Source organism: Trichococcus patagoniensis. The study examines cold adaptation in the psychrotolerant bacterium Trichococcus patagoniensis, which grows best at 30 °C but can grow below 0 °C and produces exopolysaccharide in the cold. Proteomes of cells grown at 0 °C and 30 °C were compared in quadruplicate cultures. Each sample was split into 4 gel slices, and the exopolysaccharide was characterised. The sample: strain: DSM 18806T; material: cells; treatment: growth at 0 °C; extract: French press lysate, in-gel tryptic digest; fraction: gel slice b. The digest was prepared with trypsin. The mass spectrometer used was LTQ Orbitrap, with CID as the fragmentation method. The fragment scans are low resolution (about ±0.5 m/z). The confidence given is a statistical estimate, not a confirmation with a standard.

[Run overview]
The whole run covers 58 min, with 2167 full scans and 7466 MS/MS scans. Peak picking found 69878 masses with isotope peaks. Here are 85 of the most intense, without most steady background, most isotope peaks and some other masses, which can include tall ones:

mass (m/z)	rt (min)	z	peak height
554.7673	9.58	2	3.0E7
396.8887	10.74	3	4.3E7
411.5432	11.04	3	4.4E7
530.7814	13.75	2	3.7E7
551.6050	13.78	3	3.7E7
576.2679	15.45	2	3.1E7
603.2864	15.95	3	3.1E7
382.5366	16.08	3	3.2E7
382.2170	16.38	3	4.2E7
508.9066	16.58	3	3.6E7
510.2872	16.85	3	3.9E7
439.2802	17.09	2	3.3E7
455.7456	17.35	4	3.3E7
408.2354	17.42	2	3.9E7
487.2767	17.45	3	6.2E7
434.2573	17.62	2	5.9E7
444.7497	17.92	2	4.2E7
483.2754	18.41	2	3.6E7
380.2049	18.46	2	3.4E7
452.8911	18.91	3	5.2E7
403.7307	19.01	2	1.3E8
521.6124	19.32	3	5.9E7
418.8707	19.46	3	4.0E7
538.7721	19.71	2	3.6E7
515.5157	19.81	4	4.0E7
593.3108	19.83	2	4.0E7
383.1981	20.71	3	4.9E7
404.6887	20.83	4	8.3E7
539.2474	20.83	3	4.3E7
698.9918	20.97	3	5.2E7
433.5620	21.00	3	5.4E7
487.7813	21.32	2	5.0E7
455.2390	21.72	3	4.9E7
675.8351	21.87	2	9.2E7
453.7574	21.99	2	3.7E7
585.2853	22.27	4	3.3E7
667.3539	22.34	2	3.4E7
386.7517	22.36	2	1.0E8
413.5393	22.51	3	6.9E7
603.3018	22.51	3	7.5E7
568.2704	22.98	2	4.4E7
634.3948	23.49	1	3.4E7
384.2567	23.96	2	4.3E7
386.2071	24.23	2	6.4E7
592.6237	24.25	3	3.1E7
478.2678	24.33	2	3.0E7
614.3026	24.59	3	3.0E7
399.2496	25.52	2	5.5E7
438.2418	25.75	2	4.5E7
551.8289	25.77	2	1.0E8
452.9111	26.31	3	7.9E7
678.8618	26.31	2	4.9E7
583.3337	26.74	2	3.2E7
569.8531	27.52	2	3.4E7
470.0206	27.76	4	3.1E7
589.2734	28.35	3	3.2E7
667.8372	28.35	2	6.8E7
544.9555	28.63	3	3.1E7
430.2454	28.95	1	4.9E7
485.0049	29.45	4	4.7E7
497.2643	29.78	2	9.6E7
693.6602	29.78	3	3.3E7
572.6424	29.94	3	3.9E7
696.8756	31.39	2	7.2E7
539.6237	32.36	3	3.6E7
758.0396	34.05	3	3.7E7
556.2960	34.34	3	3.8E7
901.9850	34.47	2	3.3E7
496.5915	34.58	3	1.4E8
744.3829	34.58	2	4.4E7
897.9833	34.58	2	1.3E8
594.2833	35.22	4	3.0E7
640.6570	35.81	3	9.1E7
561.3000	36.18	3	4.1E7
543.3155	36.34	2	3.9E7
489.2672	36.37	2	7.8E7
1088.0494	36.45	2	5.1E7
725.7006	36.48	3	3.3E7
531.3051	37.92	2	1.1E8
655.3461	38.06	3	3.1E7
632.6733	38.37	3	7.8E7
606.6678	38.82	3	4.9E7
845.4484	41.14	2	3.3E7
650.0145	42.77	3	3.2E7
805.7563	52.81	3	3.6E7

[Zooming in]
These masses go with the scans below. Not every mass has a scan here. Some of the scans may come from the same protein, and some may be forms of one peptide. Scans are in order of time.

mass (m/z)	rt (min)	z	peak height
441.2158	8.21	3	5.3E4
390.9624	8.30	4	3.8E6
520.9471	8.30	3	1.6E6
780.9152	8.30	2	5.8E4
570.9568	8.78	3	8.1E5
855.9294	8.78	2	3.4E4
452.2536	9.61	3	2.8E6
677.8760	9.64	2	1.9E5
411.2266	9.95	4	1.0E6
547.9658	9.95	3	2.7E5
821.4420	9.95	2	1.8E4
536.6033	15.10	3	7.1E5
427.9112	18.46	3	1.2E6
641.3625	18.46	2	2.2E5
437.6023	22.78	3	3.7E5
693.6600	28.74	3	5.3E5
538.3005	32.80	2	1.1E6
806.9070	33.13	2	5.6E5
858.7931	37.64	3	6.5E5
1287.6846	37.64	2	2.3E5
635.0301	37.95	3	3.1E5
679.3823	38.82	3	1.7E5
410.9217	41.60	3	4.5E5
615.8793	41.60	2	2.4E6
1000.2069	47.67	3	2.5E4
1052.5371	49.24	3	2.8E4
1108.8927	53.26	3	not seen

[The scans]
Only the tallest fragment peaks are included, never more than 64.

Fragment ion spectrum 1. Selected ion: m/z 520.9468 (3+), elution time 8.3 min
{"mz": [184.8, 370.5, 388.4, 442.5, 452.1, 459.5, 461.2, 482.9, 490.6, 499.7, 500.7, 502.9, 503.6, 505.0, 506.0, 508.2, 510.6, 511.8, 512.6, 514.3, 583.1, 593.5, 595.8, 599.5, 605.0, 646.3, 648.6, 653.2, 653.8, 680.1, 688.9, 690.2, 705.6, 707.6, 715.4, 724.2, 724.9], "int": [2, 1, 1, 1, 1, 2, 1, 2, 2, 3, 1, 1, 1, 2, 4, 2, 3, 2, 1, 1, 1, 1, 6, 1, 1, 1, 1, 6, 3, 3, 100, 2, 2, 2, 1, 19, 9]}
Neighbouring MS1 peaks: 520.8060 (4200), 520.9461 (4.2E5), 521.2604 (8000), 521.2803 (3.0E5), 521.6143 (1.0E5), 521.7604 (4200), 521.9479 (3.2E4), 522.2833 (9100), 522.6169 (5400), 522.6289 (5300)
Candidate: LAADSNSKKEEQIK
Match confidence: high, 99%
Matched peaks:
ion	m/z
y10++	595.8
y11++	653.2
y12++	688.9
y13++	724.2
y12-H2O++	680.1

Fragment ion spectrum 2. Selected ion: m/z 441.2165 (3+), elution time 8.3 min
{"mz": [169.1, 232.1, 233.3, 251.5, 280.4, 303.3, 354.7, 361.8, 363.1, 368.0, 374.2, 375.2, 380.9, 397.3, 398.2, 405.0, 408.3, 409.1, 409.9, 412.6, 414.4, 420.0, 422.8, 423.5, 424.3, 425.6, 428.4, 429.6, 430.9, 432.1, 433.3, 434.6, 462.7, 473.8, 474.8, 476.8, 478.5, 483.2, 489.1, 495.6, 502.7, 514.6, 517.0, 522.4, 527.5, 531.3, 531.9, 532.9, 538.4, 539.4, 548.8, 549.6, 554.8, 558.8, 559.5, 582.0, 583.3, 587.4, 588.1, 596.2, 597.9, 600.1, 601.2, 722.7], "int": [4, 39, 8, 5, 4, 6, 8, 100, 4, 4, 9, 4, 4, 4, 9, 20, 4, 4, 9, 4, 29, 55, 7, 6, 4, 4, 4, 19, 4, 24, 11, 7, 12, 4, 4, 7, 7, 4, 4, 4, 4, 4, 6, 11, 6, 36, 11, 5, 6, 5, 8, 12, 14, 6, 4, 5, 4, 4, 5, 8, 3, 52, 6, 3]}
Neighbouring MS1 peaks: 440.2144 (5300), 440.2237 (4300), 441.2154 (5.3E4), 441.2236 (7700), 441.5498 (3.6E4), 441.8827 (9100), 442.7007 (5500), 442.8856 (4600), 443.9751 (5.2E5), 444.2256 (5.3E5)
Candidate: M(ox)LHSDYGKAQR
Match confidence: high, 99%
Matched peaks:
ion	m/z
y3	374.2
y6++	361.8
y8++	462.7
y9++	531.3
y9+++	354.7
b3	398.2
b5	600.1
y9-H2O++	522.4
b5 isotope	601.2

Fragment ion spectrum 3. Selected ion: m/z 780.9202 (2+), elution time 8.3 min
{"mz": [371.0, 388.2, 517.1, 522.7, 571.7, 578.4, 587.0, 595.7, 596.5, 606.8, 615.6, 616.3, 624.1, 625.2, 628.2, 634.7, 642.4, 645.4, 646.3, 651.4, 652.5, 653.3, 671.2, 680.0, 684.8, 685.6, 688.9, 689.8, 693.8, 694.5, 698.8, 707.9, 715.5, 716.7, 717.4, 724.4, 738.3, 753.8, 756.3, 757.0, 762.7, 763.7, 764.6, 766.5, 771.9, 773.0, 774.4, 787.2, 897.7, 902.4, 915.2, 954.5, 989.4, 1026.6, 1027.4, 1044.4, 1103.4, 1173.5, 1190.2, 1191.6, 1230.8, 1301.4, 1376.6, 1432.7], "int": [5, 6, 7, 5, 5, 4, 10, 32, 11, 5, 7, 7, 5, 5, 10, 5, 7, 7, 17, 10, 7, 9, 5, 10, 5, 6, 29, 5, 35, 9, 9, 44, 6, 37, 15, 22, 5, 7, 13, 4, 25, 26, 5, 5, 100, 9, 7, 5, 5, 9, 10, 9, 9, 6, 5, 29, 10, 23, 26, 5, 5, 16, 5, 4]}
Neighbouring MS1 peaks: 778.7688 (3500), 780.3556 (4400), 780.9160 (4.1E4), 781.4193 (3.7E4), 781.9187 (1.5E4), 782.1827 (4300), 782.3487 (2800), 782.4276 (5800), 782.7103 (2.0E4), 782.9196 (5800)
Same neutral mass as scan 1, at another charge and at about the same time. The peaks in common include that scan's y10++, y11++, y12++ and y13++.
Candidate: LAADSNSKKEEQIK
Match confidence: high, 99%
Matched peaks:
ion	m/z
y3	388.2
y4	517.1
y5	646.3
y6	774.4
y7	902.4
y8	989.4
y9	1103.4
y10++	595.7
y11++	653.3
y12	1376.6
y12++	688.9
y13++	724.4
b8	787.2
b9	915.2
b10	1044.4
b11	1173.5
b12	1301.4
b12++	651.4
b13++	707.9
y5-H2O	628.2
y6-H2O	756.3
b10-H2O	1026.6
precursor-H2O++	771.9

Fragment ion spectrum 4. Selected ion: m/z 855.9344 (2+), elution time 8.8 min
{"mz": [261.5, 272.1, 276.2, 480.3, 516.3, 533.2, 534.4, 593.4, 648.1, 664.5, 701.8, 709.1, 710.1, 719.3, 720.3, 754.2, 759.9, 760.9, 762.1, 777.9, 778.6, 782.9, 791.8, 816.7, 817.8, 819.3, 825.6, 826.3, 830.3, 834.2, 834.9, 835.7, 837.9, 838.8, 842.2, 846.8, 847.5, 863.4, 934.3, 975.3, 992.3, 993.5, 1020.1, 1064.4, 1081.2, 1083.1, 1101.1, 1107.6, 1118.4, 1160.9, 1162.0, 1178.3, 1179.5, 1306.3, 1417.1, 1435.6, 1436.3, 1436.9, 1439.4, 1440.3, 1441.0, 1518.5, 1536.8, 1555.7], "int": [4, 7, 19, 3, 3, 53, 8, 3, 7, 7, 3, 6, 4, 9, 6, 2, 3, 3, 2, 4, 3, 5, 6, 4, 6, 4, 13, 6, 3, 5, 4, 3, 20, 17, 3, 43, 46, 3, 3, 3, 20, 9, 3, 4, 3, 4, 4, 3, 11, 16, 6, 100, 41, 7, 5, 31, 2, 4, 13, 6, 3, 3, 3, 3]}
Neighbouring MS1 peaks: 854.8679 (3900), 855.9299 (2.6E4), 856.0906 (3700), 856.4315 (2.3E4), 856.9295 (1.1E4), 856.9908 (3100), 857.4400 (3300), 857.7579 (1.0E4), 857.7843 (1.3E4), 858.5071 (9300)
Candidate: RDAHIAQAEADKETR
Match confidence: high, 99%
Matched peaks:
ion	m/z
y2	276.2
y4	533.2
y5	648.1
y6	719.3
y10	1118.4
y13	1439.4
y14++	777.9
b2	272.1
b4	480.3
b8	863.4
b9	992.3
b11	1178.3
b13	1435.6
y7-H2O	830.3
b9-NH3	975.3
b14-H2O	1518.5
precursor-H2O++	846.8
b9 isotope	993.5
y13 isotope	1440.3

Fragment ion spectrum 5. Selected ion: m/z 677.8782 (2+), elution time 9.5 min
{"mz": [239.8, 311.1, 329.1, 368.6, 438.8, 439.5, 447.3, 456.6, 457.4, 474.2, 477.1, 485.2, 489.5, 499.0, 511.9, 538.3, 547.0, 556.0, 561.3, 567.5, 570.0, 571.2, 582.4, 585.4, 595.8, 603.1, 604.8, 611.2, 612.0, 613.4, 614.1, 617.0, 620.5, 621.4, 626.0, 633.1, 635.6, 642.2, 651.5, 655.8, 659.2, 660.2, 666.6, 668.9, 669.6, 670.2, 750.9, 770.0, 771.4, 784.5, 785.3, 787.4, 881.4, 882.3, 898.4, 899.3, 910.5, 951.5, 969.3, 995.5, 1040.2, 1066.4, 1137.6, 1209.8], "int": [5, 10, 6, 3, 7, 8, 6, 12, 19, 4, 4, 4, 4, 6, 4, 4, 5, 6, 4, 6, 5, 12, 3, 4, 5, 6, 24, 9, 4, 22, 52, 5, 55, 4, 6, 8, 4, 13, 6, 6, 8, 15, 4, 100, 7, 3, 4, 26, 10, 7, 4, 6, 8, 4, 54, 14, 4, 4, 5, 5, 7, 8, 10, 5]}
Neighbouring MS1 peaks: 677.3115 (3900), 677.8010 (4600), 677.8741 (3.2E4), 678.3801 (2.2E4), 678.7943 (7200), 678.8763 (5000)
Candidate: DAIRDAQKPAAAK
Match confidence: high, 99%
Matched peaks:
ion	m/z
y5	457.4
y6	585.4
y8	784.5
y12++	620.5
b5	571.2
b6	642.2
b8	898.4
b9	995.5
b10	1066.4
b11	1137.6
b12++	604.8
y12-H2O++	611.2
precursor-H2O++	668.9
y8 isotope	785.3

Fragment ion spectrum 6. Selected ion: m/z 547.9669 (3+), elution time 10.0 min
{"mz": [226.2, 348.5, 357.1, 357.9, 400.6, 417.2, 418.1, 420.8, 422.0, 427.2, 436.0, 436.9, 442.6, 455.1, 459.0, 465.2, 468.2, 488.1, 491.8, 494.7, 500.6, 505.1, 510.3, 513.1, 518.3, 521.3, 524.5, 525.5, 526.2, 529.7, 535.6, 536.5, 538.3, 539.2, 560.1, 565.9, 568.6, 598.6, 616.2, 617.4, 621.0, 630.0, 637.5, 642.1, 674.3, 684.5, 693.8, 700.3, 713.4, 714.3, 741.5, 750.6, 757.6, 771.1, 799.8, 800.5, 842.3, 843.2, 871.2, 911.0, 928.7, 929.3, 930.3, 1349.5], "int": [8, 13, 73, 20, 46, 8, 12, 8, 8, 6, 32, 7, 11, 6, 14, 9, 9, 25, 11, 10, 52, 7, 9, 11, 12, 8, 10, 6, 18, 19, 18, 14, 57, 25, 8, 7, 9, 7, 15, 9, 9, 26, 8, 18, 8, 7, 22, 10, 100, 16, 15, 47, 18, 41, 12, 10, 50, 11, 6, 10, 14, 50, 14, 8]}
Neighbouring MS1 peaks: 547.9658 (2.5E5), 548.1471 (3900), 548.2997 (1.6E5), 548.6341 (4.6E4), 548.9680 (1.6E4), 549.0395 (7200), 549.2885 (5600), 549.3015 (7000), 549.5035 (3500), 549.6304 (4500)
Candidate: AALKEEEASPQAAAKK
Match confidence: high, 99%
Matched peaks:
ion	m/z
y4	417.2
y5	488.1
y6	616.2
y7	713.4
y7++	357.1
y8++	400.6
y9	871.2
y9++	436.0
y10++	500.6
y12++	630.0
y13++	693.8
y14++	750.6
y15+++	524.5
b5	513.1
b6	642.1
b7	771.1
b8	842.3
b8++	422.0
b9	929.3
b9++	465.2
b14++	684.5
y9-H2O++	427.2
y10-H2O++	491.8
b11-H2O++	568.6
b14-H2O	1349.5
y7 isotope	714.3
b8 isotope	843.2
b9 isotope	930.3

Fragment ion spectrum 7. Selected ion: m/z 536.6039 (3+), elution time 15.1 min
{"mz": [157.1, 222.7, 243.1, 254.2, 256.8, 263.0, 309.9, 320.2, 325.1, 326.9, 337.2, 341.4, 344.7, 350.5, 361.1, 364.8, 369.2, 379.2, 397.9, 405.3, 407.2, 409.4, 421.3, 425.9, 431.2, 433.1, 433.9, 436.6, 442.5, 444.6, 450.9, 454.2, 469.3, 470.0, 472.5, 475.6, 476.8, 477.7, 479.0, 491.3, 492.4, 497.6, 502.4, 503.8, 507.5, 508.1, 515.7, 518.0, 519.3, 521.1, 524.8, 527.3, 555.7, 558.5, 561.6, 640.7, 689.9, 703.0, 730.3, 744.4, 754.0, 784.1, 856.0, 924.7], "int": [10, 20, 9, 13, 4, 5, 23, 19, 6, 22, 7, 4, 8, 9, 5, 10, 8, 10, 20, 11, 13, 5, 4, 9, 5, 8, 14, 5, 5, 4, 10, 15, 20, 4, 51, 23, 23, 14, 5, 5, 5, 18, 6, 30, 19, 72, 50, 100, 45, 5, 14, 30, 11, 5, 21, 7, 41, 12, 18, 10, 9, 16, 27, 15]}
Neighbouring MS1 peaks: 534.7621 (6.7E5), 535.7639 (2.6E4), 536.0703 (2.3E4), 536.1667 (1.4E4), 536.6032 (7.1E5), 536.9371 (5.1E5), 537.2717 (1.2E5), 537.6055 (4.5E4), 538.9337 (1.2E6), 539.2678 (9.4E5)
Candidate: unknown

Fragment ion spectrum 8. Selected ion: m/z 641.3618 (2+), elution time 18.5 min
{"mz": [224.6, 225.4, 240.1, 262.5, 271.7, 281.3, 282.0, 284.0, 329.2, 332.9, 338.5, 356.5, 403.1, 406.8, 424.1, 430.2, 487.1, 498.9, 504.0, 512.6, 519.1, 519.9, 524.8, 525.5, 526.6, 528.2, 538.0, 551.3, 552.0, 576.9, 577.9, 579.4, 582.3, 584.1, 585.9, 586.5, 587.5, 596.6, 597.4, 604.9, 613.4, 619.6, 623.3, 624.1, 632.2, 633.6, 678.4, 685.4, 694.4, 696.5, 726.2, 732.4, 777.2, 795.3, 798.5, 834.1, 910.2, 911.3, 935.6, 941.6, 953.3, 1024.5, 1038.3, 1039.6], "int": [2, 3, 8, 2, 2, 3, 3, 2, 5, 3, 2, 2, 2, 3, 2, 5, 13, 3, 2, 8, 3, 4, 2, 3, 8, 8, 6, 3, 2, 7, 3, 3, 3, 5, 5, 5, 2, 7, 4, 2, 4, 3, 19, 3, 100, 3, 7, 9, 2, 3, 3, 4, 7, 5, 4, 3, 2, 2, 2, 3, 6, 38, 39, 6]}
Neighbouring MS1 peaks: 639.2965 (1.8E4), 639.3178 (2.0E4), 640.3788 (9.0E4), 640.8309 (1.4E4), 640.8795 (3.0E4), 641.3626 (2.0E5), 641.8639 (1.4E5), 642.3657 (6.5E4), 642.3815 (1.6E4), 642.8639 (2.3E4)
Candidate: EKPEIVVGTPGR
Match confidence: high, 99%
Matched peaks:
ion	m/z
y3	329.2
y4	430.2
y5	487.1
y7	685.4
y8	798.5
y10	1024.5
y10++	512.6
b6	696.5
b7	795.3
b2-H2O	240.1
b5-H2O	579.4
b6-H2O	678.4
b9-H2O	935.6
precursor-H2O++	632.2

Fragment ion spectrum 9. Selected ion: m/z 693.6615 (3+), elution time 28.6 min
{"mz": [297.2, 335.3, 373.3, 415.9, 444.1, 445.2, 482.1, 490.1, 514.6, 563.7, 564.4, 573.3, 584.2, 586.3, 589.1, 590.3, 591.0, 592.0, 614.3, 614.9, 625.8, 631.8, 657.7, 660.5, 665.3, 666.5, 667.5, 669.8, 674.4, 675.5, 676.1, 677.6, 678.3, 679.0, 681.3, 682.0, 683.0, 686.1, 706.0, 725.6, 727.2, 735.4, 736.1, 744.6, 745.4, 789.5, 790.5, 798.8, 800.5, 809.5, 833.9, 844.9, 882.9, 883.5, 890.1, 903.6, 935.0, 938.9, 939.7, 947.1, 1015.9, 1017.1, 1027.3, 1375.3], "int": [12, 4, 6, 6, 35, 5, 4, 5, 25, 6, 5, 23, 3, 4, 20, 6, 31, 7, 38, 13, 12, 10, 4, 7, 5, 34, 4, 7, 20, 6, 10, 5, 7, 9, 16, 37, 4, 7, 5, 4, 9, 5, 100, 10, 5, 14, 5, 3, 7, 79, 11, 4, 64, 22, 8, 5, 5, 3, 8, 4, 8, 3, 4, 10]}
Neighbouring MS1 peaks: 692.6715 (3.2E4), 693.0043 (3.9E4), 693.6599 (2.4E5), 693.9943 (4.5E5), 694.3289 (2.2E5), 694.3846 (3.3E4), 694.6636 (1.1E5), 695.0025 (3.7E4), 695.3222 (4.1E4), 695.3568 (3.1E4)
Candidate: EGQFM(ox)DQTVHGFIEAPTR
Match confidence: high, 99%
Matched peaks:
ion	m/z
y3	373.3
y4	444.1
y5	573.3
y9++	514.6
y11++	614.3
y12++	678.3
y13++	736.1
y14++	809.5
y15++	882.9
y15+++	589.1
y16++	947.1
y16+++	631.8
y13-H2O++	727.2
b3-H2O	297.2

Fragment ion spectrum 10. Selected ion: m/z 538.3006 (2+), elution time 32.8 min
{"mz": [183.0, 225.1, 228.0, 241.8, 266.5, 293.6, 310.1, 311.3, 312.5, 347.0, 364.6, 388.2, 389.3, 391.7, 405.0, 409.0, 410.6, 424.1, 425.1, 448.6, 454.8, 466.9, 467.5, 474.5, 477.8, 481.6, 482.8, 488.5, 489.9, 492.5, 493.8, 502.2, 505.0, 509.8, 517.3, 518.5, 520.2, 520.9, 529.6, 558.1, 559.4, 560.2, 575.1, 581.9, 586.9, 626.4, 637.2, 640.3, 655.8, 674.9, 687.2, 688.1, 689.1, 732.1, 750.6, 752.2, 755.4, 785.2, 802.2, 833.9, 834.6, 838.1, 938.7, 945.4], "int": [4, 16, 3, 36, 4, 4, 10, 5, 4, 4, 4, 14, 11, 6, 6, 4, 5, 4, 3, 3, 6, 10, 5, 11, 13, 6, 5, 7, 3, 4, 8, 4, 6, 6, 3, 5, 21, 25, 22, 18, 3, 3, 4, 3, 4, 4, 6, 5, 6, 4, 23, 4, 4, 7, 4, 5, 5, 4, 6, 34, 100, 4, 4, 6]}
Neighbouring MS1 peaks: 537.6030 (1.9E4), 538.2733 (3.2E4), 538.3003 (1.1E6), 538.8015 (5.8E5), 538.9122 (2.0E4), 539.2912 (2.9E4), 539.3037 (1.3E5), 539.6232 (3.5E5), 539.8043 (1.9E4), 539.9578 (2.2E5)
Candidate: LQFEGINVR
Match confidence: high, 99%
Matched peaks:
ion	m/z
y3	388.2
y6	687.2
y7	834.6
b2	241.8
b5	575.1
b7	802.2
b2-NH3	225.1
b7-NH3	785.2
y5 or b5-NH3	558.1

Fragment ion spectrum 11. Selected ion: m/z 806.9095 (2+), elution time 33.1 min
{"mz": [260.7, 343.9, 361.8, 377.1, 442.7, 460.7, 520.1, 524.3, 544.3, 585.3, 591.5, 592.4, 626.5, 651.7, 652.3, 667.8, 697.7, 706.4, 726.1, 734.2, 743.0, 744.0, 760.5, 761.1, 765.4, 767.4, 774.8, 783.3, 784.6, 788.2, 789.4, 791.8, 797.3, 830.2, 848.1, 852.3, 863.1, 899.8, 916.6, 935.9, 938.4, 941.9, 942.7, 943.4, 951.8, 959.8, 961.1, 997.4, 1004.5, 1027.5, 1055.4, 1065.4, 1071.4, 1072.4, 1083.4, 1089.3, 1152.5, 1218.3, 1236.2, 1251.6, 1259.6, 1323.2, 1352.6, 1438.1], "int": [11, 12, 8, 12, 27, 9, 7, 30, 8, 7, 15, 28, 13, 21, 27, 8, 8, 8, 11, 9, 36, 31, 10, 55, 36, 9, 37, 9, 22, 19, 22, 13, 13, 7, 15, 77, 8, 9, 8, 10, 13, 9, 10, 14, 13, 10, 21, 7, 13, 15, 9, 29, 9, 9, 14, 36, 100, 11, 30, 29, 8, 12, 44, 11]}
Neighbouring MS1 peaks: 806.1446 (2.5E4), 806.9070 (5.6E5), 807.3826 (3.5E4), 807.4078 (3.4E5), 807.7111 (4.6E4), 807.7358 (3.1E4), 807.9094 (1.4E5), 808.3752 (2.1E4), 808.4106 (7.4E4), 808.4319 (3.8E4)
Candidate: M(ox)ITVSNVSLQFSDR
Match confidence: high, 99%
Matched peaks:
ion	m/z
y3	377.1
y4	524.3
y5	652.3
y6	765.4
y7	852.3
y9	1065.4
y10	1152.5
y11	1251.6
y11++	626.5
y12	1352.6
b3	361.8
b7	761.1
b10	1089.3
y12-H2O++	667.8
b3-H2O	343.9
b8-H2O	830.2
b9-H2O	943.4
b10-H2O	1071.4
a5	520.1

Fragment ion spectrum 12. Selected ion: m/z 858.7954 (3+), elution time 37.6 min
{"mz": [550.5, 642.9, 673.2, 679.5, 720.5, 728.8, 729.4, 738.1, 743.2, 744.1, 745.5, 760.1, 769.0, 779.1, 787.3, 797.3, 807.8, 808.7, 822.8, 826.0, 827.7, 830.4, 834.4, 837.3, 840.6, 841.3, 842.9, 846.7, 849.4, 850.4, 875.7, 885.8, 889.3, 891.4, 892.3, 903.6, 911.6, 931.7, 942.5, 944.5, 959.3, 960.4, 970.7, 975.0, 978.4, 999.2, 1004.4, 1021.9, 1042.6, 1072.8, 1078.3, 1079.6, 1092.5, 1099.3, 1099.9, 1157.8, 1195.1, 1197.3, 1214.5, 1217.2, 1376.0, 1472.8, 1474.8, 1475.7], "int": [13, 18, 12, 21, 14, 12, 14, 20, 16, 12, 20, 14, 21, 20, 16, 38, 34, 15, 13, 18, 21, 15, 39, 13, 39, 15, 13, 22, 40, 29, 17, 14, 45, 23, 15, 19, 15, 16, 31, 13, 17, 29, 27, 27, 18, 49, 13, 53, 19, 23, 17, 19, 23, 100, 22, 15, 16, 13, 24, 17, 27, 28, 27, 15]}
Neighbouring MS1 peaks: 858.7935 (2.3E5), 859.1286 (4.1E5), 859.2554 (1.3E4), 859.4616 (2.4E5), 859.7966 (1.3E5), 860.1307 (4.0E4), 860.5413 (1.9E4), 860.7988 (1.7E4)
Candidate: LEVSTPAVYTEEGVPVSADGTVIIK
Match confidence: fairly high, 90%
Matched peaks:
ion	m/z
y9	903.6
y11	1099.3
y16++	807.8
y17++	889.3
b8	797.3
b9	960.4
b24++	1214.5
b9-H2O	942.5
b14-H2O++	729.4

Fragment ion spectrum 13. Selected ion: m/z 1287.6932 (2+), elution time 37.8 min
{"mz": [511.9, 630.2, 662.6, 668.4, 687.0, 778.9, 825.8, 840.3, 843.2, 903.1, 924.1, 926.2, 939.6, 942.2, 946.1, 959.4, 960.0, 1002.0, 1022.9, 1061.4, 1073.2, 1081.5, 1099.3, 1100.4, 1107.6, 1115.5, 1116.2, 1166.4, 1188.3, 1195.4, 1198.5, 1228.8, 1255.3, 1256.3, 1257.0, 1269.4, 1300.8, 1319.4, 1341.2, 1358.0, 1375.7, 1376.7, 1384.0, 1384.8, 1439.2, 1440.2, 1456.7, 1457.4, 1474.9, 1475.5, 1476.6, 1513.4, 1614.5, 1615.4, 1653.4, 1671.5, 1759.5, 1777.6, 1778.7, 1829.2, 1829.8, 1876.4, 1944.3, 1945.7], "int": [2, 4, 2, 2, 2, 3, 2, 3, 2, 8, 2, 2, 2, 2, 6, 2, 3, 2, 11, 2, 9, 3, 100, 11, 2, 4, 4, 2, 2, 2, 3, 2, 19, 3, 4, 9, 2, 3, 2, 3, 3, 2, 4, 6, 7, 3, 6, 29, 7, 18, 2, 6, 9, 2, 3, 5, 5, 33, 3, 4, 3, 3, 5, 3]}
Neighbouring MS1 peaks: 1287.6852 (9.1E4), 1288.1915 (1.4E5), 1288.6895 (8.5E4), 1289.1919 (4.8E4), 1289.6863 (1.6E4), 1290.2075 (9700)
The same neutral mass as scan 12, in a different charge state and at about the same time. Recurring here: that scan's b9, y9 and y11.
Candidate: LEVSTPAVYTEEGVPVSADGTVIIK
Match confidence: high, 99%
Matched peaks:
ion	m/z
y6	630.2
y9	903.1
y11	1099.3
y12	1198.5
y13	1255.3
y15	1513.4
y16	1614.5
y17	1777.6
y20++	1022.9
y21++	1073.2
y23++	1166.4
b9	960.0
b12	1319.4
b14	1475.5
b16	1671.5
b18	1829.8
y17-H2O	1759.5
b5-H2O	511.9
b9-H2O	942.2
b14-H2O	1457.4
b16-H2O	1653.4
y11 isotope	1100.4
y13 isotope	1256.3
b14 isotope	1476.6
y16 isotope	1615.4
y17 isotope	1778.7

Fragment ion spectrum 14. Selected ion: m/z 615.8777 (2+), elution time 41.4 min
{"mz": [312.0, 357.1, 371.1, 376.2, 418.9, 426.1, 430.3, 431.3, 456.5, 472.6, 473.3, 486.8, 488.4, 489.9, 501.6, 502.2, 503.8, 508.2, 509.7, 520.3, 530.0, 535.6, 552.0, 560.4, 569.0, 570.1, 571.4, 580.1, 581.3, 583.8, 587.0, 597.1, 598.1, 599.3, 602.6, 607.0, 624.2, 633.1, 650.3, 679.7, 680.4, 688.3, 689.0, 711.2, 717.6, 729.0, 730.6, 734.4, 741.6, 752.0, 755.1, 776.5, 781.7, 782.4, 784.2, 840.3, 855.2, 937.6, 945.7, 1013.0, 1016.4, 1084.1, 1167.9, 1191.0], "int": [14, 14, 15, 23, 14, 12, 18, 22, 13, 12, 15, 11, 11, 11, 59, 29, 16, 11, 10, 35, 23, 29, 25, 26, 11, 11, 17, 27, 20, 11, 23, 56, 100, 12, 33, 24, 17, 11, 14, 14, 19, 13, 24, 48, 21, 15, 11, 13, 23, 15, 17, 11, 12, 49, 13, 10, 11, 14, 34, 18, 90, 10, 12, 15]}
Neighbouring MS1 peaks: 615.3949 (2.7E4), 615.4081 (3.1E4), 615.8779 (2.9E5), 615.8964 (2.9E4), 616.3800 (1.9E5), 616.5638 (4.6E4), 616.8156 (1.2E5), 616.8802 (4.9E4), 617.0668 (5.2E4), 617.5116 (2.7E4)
Candidate: TLAYAIPLLQK
Match confidence: high, 99%
Matched peaks:
ion	m/z
y5	598.1
y6	711.2
y7	782.4
y8	945.7
y8++	473.3
y9	1016.4
b5	520.3
b6	633.1
y3-NH3	371.1
precursor-H2O++	607.0
y5 isotope	599.3

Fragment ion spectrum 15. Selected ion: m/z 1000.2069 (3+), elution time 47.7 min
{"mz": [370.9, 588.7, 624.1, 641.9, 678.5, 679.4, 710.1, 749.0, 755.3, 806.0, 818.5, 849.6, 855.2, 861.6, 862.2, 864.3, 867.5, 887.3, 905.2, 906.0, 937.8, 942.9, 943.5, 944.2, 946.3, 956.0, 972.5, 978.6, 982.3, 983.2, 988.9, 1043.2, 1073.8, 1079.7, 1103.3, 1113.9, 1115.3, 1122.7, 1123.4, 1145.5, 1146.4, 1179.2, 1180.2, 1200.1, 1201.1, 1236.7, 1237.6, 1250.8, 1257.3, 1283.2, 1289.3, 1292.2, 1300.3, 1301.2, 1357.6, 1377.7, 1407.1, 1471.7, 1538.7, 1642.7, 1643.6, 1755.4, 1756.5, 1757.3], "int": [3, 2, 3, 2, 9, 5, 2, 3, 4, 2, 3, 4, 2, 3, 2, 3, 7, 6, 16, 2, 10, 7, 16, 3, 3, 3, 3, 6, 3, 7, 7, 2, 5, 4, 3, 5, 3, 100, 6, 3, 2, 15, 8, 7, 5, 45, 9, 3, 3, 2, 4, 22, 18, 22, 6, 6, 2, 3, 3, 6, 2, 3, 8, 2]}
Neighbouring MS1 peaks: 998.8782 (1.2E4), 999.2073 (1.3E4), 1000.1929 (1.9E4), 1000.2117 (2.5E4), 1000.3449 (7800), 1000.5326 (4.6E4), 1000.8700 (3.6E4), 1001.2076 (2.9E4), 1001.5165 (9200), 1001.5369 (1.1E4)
Candidate: GIDIQDLPYVIHYDLPLSKETYLHR
Match confidence: high, 99%
Matched peaks:
ion	m/z
y6	818.5
y18++	1122.7
y19++	1179.2
y20++	1236.7
y21++	1300.3
y22+++	905.2
b7	755.3
b14	1642.7
y23-H2O+++ or y23-NH3+++	937.8
y15++ or y23+++	943.5
b14 isotope	1643.6

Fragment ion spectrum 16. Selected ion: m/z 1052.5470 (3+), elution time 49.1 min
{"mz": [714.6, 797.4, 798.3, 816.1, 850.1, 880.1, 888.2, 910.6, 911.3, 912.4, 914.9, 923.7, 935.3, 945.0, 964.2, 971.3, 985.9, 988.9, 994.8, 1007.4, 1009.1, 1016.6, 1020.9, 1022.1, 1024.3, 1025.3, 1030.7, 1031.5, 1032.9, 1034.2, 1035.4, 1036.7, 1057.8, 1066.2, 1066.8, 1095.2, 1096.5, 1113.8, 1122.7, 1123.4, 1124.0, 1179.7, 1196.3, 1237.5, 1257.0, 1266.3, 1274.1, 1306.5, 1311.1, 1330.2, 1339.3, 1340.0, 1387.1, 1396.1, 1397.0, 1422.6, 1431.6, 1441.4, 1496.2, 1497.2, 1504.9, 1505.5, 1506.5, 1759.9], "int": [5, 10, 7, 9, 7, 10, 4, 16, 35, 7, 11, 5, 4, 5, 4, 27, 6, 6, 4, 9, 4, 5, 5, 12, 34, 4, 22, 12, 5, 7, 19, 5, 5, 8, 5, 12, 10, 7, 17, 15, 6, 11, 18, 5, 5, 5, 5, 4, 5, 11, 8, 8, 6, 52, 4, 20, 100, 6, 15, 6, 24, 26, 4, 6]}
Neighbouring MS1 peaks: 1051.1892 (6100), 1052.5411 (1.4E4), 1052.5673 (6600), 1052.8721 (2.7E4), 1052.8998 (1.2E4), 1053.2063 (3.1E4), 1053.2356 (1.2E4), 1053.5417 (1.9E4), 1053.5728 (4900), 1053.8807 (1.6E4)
Candidate: ANVLVLDDPTNHLDLESITALNDGM(ox)IAFK
Match confidence: high, 99%
Matched peaks:
ion	m/z
y7	797.4
y8	911.3
y9	1024.3
y10	1095.2
y11	1196.3
y24++	1330.2
b15++	816.1
b16	1759.9
b16++	880.1
b19++	1030.7
b21++	1122.7
b23++	1237.5
b24++	1266.3
b25++	1339.3
b26++	1396.1
b27++	1431.6
b28++	1505.5
y9-NH3	1007.4
b17-H2O++	914.9
b18-H2O++	971.3
b19-H2O++	1022.1
b27-H2O++	1422.6
b28-H2O++	1496.2
y8 isotope	912.4
y9 isotope	1025.3

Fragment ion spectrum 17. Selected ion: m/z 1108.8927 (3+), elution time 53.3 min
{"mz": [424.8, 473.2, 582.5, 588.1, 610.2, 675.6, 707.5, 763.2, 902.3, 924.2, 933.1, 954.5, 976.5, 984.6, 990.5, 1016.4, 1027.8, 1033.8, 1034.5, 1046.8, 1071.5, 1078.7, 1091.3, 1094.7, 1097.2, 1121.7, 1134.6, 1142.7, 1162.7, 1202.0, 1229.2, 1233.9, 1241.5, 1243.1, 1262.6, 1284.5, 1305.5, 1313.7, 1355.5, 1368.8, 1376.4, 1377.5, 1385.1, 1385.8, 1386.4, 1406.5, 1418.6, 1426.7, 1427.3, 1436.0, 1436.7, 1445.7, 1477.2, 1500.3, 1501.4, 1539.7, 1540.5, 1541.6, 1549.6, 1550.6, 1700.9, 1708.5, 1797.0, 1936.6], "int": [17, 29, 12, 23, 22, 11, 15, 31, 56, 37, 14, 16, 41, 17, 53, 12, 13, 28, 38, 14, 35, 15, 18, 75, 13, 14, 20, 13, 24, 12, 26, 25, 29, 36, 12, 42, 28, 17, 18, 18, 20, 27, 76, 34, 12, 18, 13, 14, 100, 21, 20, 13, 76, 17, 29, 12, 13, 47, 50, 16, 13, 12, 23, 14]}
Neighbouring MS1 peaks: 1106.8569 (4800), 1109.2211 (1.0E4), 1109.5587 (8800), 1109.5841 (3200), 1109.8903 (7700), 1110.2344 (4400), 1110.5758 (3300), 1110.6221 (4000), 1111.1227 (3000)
Candidate: IIEVTPNGVVDRMETTYEDFLADKDVQAR
Match confidence: fairly high, 90%
Matched peaks:
ion	m/z
y4	473.2
y5	588.1
y8	902.3
y10	1162.7
y12	1406.5
y17++	1016.4
y18++	1094.7
y20++	1202.0
y24++	1385.1
y24+++	924.2
y25++	1436.0
y26+++	990.5
y27++	1549.6
y27+++	1033.8
y28+++	1071.5
b23++	1305.5
b27++	1540.5
b26+++ or y26-H2O+++	984.6
b25++ or y25-H2O++	1426.7

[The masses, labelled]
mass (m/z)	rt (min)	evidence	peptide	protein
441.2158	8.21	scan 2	M(ox)LHSDYGKAQR	Superfamily II DNA/RNA helicase (A0A2T5IJX8)
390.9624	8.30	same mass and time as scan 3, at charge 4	LAADSNSKKEEQIK	ATPase subunit of ABC transporter with duplicated ATPase domains (A0A2T5IBQ4)
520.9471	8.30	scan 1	LAADSNSKKEEQIK	ATPase subunit of ABC transporter with duplicated ATPase domains (A0A2T5IBQ4)
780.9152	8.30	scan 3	LAADSNSKKEEQIK	ATPase subunit of ABC transporter with duplicated ATPase domains (A0A2T5IBQ4)
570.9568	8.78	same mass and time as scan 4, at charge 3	RDAHIAQAEADKETR	Flotillin (A0A2T5INH4)
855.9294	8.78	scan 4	RDAHIAQAEADKETR	Flotillin (A0A2T5INH4)
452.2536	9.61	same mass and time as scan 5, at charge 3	DAIRDAQKPAAAK	Superfamily II DNA/RNA helicase (A0A2T5IJX8)
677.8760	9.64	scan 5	DAIRDAQKPAAAK	Superfamily II DNA/RNA helicase (A0A2T5IJX8)
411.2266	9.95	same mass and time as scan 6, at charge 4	AALKEEEASPQAAAKK	Superfamily II DNA/RNA helicase (A0A2T5IJX8)
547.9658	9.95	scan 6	AALKEEEASPQAAAKK	Superfamily II DNA/RNA helicase (A0A2T5IJX8)
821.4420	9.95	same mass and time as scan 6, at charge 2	AALKEEEASPQAAAKK	Superfamily II DNA/RNA helicase (A0A2T5IJX8)
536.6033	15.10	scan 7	unlabelled	-
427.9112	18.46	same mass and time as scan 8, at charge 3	EKPEIVVGTPGR	Superfamily II DNA/RNA helicase (A0A2T5IJX8)
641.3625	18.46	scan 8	EKPEIVVGTPGR	Superfamily II DNA/RNA helicase (A0A2T5IJX8)
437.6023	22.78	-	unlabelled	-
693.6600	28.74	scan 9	EGQFM(ox)DQTVHGFIEAPTR	Superfamily II DNA/RNA helicase (A0A2T5IJX8)
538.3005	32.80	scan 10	LQFEGINVR	Superfamily II DNA/RNA helicase (A0A2T5IJX8)
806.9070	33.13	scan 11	M(ox)ITVSNVSLQFSDR	ATPase subunit of ABC transporter with duplicated ATPase domains (A0A2T5IBQ4)
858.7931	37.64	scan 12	LEVSTPAVYTEEGVPVSADGTVIIK	Flotillin (A0A2T5INH4)
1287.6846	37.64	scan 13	LEVSTPAVYTEEGVPVSADGTVIIK	Flotillin (A0A2T5INH4)
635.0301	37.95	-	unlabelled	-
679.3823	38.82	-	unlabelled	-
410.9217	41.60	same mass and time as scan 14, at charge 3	TLAYAIPLLQK	Superfamily II DNA/RNA helicase (A0A2T5IJX8)
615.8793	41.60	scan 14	TLAYAIPLLQK	Superfamily II DNA/RNA helicase (A0A2T5IJX8)
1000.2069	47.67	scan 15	GIDIQDLPYVIHYDLPLSKETYLHR	Superfamily II DNA/RNA helicase (A0A2T5IJX8)
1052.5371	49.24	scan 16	ANVLVLDDPTNHLDLESITALNDGM(ox)IAFK	ATPase subunit of ABC transporter with duplicated ATPase domains (A0A2T5IBQ4)
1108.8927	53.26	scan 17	IIEVTPNGVVDRMETTYEDFLADKDVQAR	ATPase subunit of ABC transporter with duplicated ATPase domains (A0A2T5IBQ4)

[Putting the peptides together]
- Scans 1, 3, 11, 16 and 17: 4 peptides of ATPase subunit of ABC transporter with duplicated ATPase domains (C8U37_1239, A0A2T5IBQ4). These scans cover residues 1-14, 250-263, 459-487 and 507-535 of its 544 residues.
- Scans 2, 5, 6, 8, 9, 10, 14 and 15: 8 peptides of Superfamily II DNA/RNA helicase (C8U37_11046, A0A2T5IJX8). These scans cover residues 50-60, 115-126, 204-221, 255-274, 298-322, 378-390 and 398-413 of its 440 residues.
- Scans 4, 12 and 13: 2 peptides of Flotillin (C8U37_10422, A0A2T5INH4). These scans cover residues 87-111 and 212-226 of its 503 residues.